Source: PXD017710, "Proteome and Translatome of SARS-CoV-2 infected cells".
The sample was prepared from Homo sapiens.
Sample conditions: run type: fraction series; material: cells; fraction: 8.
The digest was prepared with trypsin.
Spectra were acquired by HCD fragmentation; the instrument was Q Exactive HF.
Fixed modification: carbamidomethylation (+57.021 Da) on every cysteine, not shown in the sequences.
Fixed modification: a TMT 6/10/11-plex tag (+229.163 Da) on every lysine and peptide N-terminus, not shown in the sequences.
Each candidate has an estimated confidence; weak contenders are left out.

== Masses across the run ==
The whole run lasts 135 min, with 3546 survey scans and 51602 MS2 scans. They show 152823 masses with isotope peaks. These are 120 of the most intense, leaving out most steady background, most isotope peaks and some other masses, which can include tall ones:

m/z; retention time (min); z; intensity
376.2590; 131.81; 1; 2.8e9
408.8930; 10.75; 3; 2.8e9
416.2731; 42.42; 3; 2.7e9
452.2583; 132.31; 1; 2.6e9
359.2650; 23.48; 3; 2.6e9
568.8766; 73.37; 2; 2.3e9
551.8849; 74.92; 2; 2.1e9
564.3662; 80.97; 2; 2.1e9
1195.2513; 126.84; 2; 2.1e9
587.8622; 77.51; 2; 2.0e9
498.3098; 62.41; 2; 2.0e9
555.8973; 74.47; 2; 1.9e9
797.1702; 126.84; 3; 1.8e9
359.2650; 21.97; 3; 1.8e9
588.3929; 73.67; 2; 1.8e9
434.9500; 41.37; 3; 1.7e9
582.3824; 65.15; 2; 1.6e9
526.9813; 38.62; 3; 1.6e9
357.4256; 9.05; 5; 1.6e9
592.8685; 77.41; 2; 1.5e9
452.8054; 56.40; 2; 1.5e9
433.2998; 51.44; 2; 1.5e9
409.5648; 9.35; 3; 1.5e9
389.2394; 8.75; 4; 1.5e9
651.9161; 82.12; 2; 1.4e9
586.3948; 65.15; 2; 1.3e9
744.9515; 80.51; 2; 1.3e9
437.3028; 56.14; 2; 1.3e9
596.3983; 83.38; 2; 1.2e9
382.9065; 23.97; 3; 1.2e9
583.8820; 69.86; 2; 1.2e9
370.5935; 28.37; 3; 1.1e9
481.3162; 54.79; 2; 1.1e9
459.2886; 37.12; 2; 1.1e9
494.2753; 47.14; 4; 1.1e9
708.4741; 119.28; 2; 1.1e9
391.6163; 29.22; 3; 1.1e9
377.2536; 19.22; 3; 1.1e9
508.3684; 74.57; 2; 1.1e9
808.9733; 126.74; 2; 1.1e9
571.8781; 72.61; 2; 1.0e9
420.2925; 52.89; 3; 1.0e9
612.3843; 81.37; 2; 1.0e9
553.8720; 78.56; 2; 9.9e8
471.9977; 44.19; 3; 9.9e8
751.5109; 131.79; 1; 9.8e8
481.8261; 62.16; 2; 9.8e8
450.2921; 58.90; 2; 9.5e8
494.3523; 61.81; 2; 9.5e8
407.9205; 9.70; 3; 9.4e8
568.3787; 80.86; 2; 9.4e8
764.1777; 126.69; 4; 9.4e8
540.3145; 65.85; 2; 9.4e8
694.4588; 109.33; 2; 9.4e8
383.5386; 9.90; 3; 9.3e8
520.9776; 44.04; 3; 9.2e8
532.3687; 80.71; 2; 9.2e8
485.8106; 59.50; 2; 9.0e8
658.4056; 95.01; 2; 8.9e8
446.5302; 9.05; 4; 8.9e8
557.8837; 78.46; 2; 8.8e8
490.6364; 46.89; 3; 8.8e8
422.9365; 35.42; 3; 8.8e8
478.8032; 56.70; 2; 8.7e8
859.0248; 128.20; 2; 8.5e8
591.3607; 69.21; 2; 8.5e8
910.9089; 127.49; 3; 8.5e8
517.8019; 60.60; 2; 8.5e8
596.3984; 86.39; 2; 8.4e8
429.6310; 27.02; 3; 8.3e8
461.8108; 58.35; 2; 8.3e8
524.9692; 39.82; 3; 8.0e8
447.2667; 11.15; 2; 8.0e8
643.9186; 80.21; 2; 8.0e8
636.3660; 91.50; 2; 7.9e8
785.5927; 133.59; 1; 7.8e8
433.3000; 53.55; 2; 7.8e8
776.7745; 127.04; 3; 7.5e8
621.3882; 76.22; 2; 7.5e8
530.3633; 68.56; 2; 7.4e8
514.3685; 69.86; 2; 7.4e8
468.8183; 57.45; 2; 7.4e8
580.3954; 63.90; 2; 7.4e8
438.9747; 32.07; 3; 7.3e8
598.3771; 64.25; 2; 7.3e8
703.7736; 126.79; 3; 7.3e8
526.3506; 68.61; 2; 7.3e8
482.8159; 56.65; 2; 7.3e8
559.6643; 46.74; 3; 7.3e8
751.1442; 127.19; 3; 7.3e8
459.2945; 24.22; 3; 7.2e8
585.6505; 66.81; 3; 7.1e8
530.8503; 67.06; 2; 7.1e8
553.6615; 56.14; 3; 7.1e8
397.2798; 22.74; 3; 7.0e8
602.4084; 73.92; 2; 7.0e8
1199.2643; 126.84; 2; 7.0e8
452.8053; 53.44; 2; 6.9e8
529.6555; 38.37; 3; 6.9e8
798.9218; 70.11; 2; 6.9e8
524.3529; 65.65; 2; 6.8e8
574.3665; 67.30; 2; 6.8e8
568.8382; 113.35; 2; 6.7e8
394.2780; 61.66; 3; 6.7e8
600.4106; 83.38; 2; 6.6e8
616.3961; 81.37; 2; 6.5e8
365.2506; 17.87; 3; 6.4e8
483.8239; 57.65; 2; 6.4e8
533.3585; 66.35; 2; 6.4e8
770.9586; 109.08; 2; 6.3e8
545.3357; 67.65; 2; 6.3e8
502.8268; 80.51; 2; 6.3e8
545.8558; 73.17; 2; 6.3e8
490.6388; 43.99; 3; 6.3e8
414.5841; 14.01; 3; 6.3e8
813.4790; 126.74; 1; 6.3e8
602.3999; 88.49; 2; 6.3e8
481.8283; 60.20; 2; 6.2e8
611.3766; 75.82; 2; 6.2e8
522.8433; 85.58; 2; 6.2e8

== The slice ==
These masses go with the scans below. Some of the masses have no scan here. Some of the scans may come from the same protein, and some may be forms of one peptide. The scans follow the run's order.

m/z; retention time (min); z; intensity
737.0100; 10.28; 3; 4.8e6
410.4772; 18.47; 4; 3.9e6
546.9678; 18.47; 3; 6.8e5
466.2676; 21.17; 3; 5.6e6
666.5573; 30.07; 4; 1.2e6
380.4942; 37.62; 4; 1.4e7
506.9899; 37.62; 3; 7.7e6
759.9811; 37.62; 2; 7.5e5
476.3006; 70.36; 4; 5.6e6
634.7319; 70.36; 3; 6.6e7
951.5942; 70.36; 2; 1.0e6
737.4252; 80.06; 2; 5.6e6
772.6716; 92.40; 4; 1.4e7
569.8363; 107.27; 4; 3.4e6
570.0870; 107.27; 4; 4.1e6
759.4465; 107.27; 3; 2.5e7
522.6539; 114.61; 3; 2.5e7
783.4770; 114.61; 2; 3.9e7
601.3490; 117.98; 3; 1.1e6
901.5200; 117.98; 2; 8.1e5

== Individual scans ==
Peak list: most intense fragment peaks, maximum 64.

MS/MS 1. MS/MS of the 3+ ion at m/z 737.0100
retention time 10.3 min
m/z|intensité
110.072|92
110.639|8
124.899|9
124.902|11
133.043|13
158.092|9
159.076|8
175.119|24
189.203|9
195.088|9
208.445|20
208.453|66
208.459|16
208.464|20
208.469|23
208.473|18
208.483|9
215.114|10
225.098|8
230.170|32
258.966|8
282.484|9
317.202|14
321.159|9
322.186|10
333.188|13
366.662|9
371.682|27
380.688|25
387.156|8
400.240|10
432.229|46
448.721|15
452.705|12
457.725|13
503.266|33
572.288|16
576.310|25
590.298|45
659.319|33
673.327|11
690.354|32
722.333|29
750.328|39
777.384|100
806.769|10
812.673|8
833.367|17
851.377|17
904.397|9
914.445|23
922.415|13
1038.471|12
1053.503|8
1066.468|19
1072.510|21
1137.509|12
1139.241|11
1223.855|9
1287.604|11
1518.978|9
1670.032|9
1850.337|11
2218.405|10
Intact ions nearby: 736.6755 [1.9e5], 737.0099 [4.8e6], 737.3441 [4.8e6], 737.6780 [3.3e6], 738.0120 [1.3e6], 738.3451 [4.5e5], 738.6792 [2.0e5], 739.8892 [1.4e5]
Assignment: SDASCTAGSAGTHSNGVSTGR - very high, 99%
Annotation:
175.119 y1
333.188 y3
576.310 y6
690.354 y7
777.384 y8
914.445 y9
457.725 y9++
1072.510 y11
1287.604 y14
317.202 b1
432.229 b2
503.266 b3
590.298 b4
750.328 b5
851.377 b6
922.415 b7
1066.468 b9
1137.509 b10
158.092 y1-NH3
215.114 y2-NH3
673.327 y7-NH3
448.721 y9-H2O++
833.367 b6-H2O
904.397 b7-H2O
722.333 a5
1038.471 a9
159.076 internal AS
225.098 internal HS
110.072 imm H
133.043 imm C(cam)
230.170 intact tag

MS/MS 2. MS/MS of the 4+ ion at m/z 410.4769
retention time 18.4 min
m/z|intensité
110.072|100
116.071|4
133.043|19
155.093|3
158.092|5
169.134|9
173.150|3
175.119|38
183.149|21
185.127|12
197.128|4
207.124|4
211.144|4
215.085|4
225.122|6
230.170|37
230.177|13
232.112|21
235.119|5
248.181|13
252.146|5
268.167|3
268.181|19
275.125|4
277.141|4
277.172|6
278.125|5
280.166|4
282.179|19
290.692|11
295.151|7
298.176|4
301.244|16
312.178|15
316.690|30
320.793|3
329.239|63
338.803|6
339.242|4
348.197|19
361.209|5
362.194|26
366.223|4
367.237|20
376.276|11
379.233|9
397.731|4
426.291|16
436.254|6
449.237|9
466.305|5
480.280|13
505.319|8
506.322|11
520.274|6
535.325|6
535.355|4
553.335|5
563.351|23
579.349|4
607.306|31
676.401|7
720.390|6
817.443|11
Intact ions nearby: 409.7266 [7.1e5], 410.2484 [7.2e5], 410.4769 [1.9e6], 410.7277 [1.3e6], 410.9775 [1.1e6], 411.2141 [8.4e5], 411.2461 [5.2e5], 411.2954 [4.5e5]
Assignment: VPHCVPISAHHR - very high, 99%
Annotation:
175.119 y1
312.178 y2
449.237 y3
225.122 y3++
520.274 y4
607.306 y5
720.390 y6
817.443 y7
329.239 b1
426.291 b2
563.351 b3
282.179 b3++
362.194 b4++
158.092 y1-NH3
295.151 y2-NH3
301.244 a1
535.355 a3
169.134 internal VP-CO
183.149 internal PI-CO
197.128 internal VP
207.124 internal PH-CO
211.144 internal PI
235.119 internal PH
275.125 internal HH
280.166 internal PIS-H2O
298.176 internal PIS
110.072 imm H
133.043 imm C(cam)
230.170 intact tag

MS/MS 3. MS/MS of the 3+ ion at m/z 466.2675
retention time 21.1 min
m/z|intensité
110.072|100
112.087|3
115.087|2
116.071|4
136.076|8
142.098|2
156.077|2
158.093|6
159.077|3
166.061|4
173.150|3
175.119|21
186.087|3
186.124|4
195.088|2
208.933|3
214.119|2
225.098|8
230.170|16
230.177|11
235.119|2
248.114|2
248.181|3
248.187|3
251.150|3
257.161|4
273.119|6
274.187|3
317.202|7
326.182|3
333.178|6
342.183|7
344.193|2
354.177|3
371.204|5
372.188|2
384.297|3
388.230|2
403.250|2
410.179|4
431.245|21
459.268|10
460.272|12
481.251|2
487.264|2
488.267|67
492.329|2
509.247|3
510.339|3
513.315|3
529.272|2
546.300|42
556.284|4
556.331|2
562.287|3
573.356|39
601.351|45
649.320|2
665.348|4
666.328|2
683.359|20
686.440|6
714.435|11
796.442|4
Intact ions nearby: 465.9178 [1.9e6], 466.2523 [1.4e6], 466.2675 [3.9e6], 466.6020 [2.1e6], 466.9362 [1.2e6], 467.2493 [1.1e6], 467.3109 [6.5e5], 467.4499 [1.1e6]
Assignment: SNGLIHSANVR - very high, 99%
Annotation:
175.119 y1
274.187 y2
388.230 y3
459.268 y4
546.300 y5
683.359 y6
342.183 y6++
796.442 y7
317.202 b1
431.245 b2
488.267 b3
601.351 b4
714.435 b5
158.093 y1-NH3
257.161 y2-NH3
371.204 y3-NH3
529.272 y5-NH3
665.348 y6-H2O
666.328 y6-NH3
333.178 y6-H2O++
403.250 a2
573.356 a4
686.440 a5
159.077 internal SA
186.087 internal AN
186.124 internal NV-CO
214.119 internal NV
225.098 internal HS
251.150 internal IH
273.119 internal SAN
372.188 internal SANV
410.179 internal HSAN
110.072 imm H
112.087 imm R-NH3
230.170 intact tag

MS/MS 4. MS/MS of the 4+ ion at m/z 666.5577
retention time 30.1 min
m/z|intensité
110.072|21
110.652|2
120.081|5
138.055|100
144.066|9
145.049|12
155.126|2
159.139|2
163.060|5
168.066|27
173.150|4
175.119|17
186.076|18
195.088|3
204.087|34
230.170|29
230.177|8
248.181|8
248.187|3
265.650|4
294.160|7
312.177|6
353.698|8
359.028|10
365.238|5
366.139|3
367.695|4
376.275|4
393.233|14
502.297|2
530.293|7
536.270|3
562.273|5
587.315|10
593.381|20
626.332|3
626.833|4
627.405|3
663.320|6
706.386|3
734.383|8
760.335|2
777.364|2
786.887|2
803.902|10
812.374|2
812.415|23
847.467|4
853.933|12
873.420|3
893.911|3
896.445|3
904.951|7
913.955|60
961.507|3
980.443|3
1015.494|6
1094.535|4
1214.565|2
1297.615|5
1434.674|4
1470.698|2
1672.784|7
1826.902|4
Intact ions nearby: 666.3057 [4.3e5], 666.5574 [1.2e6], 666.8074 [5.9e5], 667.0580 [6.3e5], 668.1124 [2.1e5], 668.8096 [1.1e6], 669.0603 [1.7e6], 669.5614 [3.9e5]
Assignment: YHGFLNTSYHR, glycosylated (about 1038 Da of glycan, composition uncertain), taking the precursor as the M+1 isotope peak - high, 90%
Annotation:
175.119 y1
312.177 y2
562.273 y4
663.320 y5
777.364 y6
1094.535 y9
393.233 b1
530.293 b2
265.650 b2++
587.315 b3
294.160 b3++
734.383 b4
367.695 b4++
847.467 b5
961.507 b6
760.335 y6-NH3
873.420 y7-NH3
1214.565 y10-NH3
365.238 a1
502.297 a2
706.386 a4
138.055 HexNAc fragment
144.066 HexNAc fragment
168.066 HexNAc-2H2O
186.076 HexNAc-H2O
204.087 HexNAc
366.139 HexHexNAc
812.415 Y0++
913.955 Y1++
1015.494 Y2++
1826.902 Y1
195.088 internal HG
110.072 imm H
120.081 imm F
230.170 intact tag

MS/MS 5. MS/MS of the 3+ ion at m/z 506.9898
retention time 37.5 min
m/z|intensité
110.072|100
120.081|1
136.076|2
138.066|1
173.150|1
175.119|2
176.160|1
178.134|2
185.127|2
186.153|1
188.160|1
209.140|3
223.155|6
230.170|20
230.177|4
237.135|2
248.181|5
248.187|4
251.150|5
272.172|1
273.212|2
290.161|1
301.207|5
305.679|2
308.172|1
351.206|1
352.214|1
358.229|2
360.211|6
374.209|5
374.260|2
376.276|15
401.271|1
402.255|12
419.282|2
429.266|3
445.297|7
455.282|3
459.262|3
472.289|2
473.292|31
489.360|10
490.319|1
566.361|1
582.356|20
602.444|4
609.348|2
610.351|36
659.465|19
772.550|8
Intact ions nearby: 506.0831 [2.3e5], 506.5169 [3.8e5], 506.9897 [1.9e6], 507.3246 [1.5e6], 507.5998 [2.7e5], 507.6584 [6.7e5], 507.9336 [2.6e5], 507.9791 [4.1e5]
Assignment: ATAHHLGLLK - very high, 99%
Annotation:
376.276 y1
489.360 y2
602.444 y3
659.465 y4
772.550 y5
301.207 b1
402.255 b2
473.292 b3
610.351 b4
305.679 b4++
374.209 b5++
459.262 b7++
455.282 b3-H2O
273.212 a1
374.260 a2
445.297 a3
582.356 a4
223.155 internal HL-CO
251.150 internal HL
308.172 internal HLG
110.072 imm H
230.170 intact tag

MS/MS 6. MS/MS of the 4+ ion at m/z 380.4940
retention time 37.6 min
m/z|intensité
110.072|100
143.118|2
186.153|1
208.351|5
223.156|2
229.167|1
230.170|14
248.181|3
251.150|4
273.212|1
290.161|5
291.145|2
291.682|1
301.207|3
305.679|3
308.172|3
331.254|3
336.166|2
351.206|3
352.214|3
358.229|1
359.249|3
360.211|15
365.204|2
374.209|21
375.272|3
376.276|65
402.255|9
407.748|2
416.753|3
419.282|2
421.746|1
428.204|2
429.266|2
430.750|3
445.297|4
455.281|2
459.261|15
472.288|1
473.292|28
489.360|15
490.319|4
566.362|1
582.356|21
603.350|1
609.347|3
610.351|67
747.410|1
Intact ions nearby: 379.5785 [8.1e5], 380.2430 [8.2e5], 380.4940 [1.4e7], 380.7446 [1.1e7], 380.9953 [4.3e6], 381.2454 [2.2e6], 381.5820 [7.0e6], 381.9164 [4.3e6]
The same neutral mass as scan 5, in a different charge state and at about the same time. The peaks in common include that scan's b2, b3, b4, b4++, b5++, b7++, y1 and y2.
Assignment: ATAHHLGLLK - very high, 99%
Annotation:
376.276 y1
489.360 y2
301.207 b1
402.255 b2
473.292 b3
610.351 b4
305.679 b4++
747.410 b5
374.209 b5++
430.750 b6++
459.261 b7++
359.249 y1-NH3
455.281 b3-H2O
365.204 b5-H2O++
421.746 b6-H2O++
273.212 a1
445.297 a3
582.356 a4
223.156 internal HL-CO
251.150 internal HL
308.172 internal HLG
110.072 imm H
230.170 intact tag

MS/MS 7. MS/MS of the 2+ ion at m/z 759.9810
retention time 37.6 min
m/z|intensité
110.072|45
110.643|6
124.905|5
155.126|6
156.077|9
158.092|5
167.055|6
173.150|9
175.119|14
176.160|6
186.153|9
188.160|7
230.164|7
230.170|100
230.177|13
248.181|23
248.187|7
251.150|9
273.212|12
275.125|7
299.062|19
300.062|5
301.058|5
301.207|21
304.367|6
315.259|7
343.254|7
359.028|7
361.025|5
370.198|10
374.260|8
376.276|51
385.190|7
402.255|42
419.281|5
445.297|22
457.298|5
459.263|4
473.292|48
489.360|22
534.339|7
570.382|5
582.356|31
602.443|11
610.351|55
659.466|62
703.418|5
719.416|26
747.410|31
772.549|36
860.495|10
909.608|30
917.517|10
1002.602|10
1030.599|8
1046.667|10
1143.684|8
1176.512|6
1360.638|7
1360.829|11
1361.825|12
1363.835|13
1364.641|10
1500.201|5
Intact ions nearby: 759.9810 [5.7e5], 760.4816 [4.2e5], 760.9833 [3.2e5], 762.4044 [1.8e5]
The same neutral mass as scan 5, at another charge and at about the same time. Recurring here: that scan's b3, b4, b7++, y1, y2, y3, y4 and y5.
Assignment: ATAHHLGLLK - very high, 99%
Annotation:
376.276 y1
489.360 y2
602.443 y3
659.466 y4
772.549 y5
909.608 y6
1046.667 y7
301.207 b1
402.255 b2
473.292 b3
610.351 b4
747.410 b5
860.495 b6
917.517 b7
459.263 b7++
1030.599 b8
1143.684 b9
273.212 a1
374.260 a2
445.297 a3
582.356 a4
719.416 a5
1002.602 a8
251.150 internal HL
275.125 internal HH
110.072 imm H
230.170 intact tag

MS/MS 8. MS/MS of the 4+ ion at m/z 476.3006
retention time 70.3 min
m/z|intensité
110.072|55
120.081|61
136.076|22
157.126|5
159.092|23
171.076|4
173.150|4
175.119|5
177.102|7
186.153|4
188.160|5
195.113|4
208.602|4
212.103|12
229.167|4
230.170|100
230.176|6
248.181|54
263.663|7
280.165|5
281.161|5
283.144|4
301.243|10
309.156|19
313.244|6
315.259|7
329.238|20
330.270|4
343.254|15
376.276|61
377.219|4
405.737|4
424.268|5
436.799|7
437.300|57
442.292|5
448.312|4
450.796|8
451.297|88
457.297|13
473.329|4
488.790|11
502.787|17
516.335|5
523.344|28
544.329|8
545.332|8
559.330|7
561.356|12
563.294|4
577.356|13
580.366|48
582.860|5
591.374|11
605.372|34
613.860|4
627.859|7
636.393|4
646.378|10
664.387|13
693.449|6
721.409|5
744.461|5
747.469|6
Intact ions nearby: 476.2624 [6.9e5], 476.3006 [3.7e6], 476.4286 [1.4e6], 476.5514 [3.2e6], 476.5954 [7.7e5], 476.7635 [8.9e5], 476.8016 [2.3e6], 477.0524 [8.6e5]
Assignment: LNSKPPNIGFK - very high, 99%
Annotation:
376.276 y1
523.344 y2
580.366 y3
693.449 y4
343.254 b1
457.297 b2
544.329 b3
451.297 b4++
605.372 b7++
442.292 b4-H2O++
315.259 a1
516.335 a3
309.156 internal PPN
120.081 imm F
230.170 intact tag

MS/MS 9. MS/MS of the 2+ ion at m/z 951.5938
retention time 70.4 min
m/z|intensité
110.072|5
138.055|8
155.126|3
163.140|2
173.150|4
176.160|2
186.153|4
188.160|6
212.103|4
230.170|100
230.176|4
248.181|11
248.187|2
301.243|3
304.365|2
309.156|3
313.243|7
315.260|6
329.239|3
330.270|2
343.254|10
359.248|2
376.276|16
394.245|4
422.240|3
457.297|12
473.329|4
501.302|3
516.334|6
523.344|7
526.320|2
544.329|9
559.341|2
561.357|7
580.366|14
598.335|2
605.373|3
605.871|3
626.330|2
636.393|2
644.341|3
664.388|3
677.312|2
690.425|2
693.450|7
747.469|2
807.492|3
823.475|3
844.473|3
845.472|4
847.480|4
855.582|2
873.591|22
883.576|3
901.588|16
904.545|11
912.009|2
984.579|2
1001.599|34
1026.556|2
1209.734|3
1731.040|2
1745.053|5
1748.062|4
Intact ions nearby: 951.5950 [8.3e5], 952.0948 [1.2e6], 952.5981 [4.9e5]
Same neutral mass as scan 8, in a different charge state and at about the same time. Shared peaks include scan 8's b1, b2, b3, b7++, y1, y2, y3 and y4.
Assignment: LNSKPPNIGFK - very high, 99%
Annotation:
376.276 y1
523.344 y2
580.366 y3
693.450 y4
807.492 y5
904.545 y6
1001.599 y7
501.302 y7++
343.254 b1
457.297 b2
544.329 b3
901.588 b4
1209.734 b7
605.373 b7++
690.425 b9++
359.248 y1-NH3
984.579 y7-NH3
526.320 b3-H2O
883.576 b4-H2O
315.260 a1
516.334 a3
873.591 a4
309.156 internal PPN
422.240 internal PPNI
559.341 internal NSK
626.330 internal PPNIGF
230.170 intact tag
605.871 b7++ isotope

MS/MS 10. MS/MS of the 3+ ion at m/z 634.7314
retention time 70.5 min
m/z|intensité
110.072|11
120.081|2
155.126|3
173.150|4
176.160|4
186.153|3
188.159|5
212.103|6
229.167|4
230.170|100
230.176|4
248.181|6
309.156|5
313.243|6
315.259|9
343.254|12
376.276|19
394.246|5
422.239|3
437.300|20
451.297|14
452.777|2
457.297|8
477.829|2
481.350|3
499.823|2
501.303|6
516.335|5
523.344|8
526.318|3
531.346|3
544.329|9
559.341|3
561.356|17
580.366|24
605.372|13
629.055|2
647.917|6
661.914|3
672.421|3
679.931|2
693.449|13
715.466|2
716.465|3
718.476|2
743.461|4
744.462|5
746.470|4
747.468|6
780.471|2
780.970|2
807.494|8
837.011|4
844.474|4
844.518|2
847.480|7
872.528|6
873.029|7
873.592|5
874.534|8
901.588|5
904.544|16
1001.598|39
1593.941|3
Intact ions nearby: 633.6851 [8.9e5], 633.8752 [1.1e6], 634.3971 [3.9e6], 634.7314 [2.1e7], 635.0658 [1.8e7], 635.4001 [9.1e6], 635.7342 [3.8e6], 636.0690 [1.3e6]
Same neutral mass as scan 9, in a different charge state and at about the same time. The peaks in common include scan 9's y1, y2, y3, y4, y5, y6, y7 and y7++.
Assignment: LNSKPPNIGFK - very high, 99%
Annotation:
376.276 y1
523.344 y2
580.366 y3
693.449 y4
807.494 y5
904.544 y6
452.777 y6++
1001.598 y7
501.303 y7++
679.931 y8++
780.471 y10++
343.254 b1
457.297 b2
544.329 b3
901.588 b4
451.297 b4++
499.823 b5++
605.372 b7++
661.914 b8++
526.318 b3-H2O
315.259 a1
516.335 a3
873.592 a4
629.055 precursor-NH3+++
212.103 internal PN
309.156 internal PPN
422.239 internal PPNI
559.341 internal NSK
120.081 imm F
230.170 intact tag
780.970 y10++ isotope

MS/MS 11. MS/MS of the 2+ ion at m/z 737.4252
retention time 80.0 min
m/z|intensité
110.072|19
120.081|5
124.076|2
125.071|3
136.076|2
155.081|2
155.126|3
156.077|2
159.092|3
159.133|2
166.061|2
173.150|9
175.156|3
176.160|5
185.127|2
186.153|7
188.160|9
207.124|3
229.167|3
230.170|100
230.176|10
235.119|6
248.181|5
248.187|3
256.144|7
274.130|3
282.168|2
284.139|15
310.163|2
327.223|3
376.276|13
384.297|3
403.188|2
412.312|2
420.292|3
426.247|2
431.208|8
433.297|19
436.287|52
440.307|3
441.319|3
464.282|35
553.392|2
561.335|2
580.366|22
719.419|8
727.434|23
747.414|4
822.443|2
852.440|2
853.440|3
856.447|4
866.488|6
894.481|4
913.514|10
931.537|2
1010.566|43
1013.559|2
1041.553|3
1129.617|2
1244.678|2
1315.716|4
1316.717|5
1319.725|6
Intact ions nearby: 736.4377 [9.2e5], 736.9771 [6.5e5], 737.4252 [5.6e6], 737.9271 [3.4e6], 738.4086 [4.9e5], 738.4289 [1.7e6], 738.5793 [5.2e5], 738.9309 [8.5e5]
Assignment: PHPWFFGK - very high, 99%
Annotation:
376.276 y1
433.297 y2
580.366 y3
727.434 y4
913.514 y5
1010.566 y6
327.223 b1
464.282 b2
561.335 b3
747.414 b4
894.481 b5
1041.553 b6
436.287 a2
719.419 a4
866.488 a5
1013.559 a6
207.124 internal HP-CO
235.119 internal HP
256.144 internal PW-CO
284.139 internal PW
431.208 internal PWF
110.072 imm H
120.081 imm F
159.092 imm W
230.170 intact tag

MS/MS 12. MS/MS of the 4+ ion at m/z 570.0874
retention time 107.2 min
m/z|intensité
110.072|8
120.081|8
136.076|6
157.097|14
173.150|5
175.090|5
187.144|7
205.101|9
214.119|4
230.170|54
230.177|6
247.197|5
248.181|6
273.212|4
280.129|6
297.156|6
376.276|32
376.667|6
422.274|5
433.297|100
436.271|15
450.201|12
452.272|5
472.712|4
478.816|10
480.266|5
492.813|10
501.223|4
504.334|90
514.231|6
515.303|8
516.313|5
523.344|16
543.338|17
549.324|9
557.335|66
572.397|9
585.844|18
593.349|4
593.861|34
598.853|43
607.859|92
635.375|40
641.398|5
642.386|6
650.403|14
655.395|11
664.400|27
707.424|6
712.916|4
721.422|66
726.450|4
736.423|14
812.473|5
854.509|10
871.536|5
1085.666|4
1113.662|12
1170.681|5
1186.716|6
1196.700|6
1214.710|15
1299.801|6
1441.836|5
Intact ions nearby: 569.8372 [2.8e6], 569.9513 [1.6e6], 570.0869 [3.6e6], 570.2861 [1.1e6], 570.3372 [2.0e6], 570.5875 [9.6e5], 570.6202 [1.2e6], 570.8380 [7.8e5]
Assignment: FRPLQLETINVTMAGK selected as M+1 - very high, 99%
Annotation:
376.276 y1
433.297 y2
504.334 y3
635.375 y4
736.423 y5
871.536 b5
436.271 b5++
492.813 b6++
1113.662 b7
557.335 b7++
1214.710 b8
607.859 b8++
664.400 b9++
1441.836 b10
721.422 b10++
516.313 b2-NH3
726.450 b4-NH3
854.509 b5-NH3
1196.700 b8-H2O
598.853 b8-H2O++
655.395 b9-H2O++
712.916 b10-NH3++
812.473 b12-H2O++
1085.666 a7
1186.716 a8
214.119 internal NV
120.081 imm F
230.170 intact tag

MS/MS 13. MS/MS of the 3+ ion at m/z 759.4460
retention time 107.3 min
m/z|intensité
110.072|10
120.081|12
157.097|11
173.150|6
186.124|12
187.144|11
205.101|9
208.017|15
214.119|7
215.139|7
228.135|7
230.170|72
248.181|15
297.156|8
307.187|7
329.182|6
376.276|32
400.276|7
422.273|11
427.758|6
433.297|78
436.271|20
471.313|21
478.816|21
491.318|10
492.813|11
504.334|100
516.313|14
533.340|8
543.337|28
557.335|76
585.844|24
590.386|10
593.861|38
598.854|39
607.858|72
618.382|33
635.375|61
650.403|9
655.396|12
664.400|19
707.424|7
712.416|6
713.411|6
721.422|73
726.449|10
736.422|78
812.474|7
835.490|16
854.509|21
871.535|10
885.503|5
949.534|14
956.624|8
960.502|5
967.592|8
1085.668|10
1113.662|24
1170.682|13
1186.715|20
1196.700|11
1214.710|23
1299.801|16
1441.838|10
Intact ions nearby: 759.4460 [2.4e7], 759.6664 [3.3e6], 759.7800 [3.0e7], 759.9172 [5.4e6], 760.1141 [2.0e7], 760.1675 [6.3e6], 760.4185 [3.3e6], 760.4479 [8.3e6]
Assignment: FRPLQLETINVTMAGK - very high, 99%
Annotation:
376.276 y1
433.297 y2
504.334 y3
635.375 y4
736.422 y5
835.490 y6
949.534 y7
533.340 b2
871.535 b5
436.271 b5++
492.813 b6++
1113.662 b7
557.335 b7++
1214.710 b8
607.858 b8++
664.400 b9++
1441.838 b10
721.422 b10++
516.313 b2-NH3
307.187 b3-NH3++
726.449 b4-NH3
854.509 b5-NH3
427.758 b5-NH3++
967.592 b6-NH3
1196.700 b8-H2O
598.854 b8-H2O++
655.396 b9-H2O++
712.416 b10-H2O++
812.474 b12-H2O++
1085.668 a7
1186.715 a8
186.124 internal NV-CO
187.144 internal TI-CO
214.119 internal NV
215.139 internal TI
228.135 internal IN
329.182 internal TIN
120.081 imm F
230.170 intact tag

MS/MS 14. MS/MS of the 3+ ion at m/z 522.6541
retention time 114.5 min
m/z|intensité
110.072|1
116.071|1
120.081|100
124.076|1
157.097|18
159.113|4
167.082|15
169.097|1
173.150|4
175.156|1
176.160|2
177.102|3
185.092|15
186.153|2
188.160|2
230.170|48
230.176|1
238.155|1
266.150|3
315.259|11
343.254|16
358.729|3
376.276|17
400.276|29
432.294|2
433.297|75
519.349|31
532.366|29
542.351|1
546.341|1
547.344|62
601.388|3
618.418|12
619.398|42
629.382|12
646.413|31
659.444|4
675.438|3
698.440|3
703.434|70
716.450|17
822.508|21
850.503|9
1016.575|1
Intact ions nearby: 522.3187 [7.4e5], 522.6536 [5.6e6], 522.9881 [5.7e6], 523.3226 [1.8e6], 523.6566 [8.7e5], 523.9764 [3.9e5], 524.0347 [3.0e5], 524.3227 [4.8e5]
Assignment: IGFVGFPSVGK - very high, 99%
Annotation:
376.276 y1
433.297 y2
532.366 y3
619.398 y4
716.450 y5
358.729 y5++
343.254 b1
400.276 b2
547.344 b3
646.413 b4
703.434 b5
850.503 b6
601.388 y4-H2O
698.440 y5-H2O
1016.575 b8-H2O
315.259 a1
519.349 a3
618.418 a4
675.438 a5
822.508 a6
157.097 internal VG
167.082 internal PS-H2O
185.092 internal PS
120.081 imm F
230.170 intact tag

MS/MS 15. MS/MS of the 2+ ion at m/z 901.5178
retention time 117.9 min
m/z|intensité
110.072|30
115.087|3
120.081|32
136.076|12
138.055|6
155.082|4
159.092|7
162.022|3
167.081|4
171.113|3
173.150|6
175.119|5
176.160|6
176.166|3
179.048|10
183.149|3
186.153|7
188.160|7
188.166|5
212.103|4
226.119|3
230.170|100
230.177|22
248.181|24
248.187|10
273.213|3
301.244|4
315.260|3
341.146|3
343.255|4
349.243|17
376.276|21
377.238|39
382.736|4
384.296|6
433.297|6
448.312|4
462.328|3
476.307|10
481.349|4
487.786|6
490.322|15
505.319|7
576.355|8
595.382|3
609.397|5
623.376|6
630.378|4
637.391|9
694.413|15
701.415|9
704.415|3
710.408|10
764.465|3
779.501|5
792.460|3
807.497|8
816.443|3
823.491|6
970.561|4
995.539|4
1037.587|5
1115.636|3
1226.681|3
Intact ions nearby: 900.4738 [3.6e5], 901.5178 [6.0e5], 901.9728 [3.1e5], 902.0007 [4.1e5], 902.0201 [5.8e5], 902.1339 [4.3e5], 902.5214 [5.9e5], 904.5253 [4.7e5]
Assignment: FLFGIYQQAEK - very high, 99%
Annotation:
376.276 y1
505.319 y2
576.355 y3
704.415 y4
995.539 y6
377.238 b1
490.322 b2
637.391 b3
694.413 b4
807.497 b5
970.561 b6
1226.681 b8
349.243 a1
462.328 a2
609.397 a3
779.501 a5
120.081 imm F
136.076 imm Y
230.170 intact tag

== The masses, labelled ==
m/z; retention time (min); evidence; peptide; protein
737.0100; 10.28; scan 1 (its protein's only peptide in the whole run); SDASCTAGSAGTHSNGVSTGR; P2RX4 (rests on one peptide)
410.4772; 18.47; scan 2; VPHCVPISAHHR; DRG1
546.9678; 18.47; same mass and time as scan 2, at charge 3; VPHCVPISAHHR; DRG1
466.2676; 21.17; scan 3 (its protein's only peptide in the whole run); SNGLIHSANVR; KIF2C (rests on one peptide)
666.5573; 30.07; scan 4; YHGFLNTSYHR plus an N-glycan near 1038 Da; its composition is open, taking the precursor as the M+1 isotope peak; ACP2
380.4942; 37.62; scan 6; ATAHHLGLLK; DRG1
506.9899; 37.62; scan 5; ATAHHLGLLK; DRG1
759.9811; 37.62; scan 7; ATAHHLGLLK; DRG1
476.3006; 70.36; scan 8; LNSKPPNIGFK; DRG1
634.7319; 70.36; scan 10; LNSKPPNIGFK; DRG1
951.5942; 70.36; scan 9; LNSKPPNIGFK; DRG1
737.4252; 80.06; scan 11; PHPWFFGK; GRB2
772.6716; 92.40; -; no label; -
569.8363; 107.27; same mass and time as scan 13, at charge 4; FRPLQLETINVTMAGK; RECQL
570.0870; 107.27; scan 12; FRPLQLETINVTMAGK selected as M+1; RECQL
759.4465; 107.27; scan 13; FRPLQLETINVTMAGK; RECQL
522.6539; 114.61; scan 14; IGFVGFPSVGK; DRG1
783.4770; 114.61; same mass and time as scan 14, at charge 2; IGFVGFPSVGK; DRG1
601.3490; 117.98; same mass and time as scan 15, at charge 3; FLFGIYQQAEK; ACP2
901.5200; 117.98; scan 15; FLFGIYQQAEK; ACP2

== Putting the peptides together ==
- Scans 2, 5, 6, 7, 8, 9, 10 and 14: 4 peptides of Developmentally-regulated GTP-binding protein 1 (DRG1, Q9Y295). These scans cover residues 23-32, 67-77, 172-182 and 264-275 of its 367 residues.
- Scans 4 and 15: 2 peptides of Lysosomal acid phosphatase (ACP2, P11117). These scans cover residues 87-97 and 242-252 of its 423 residues.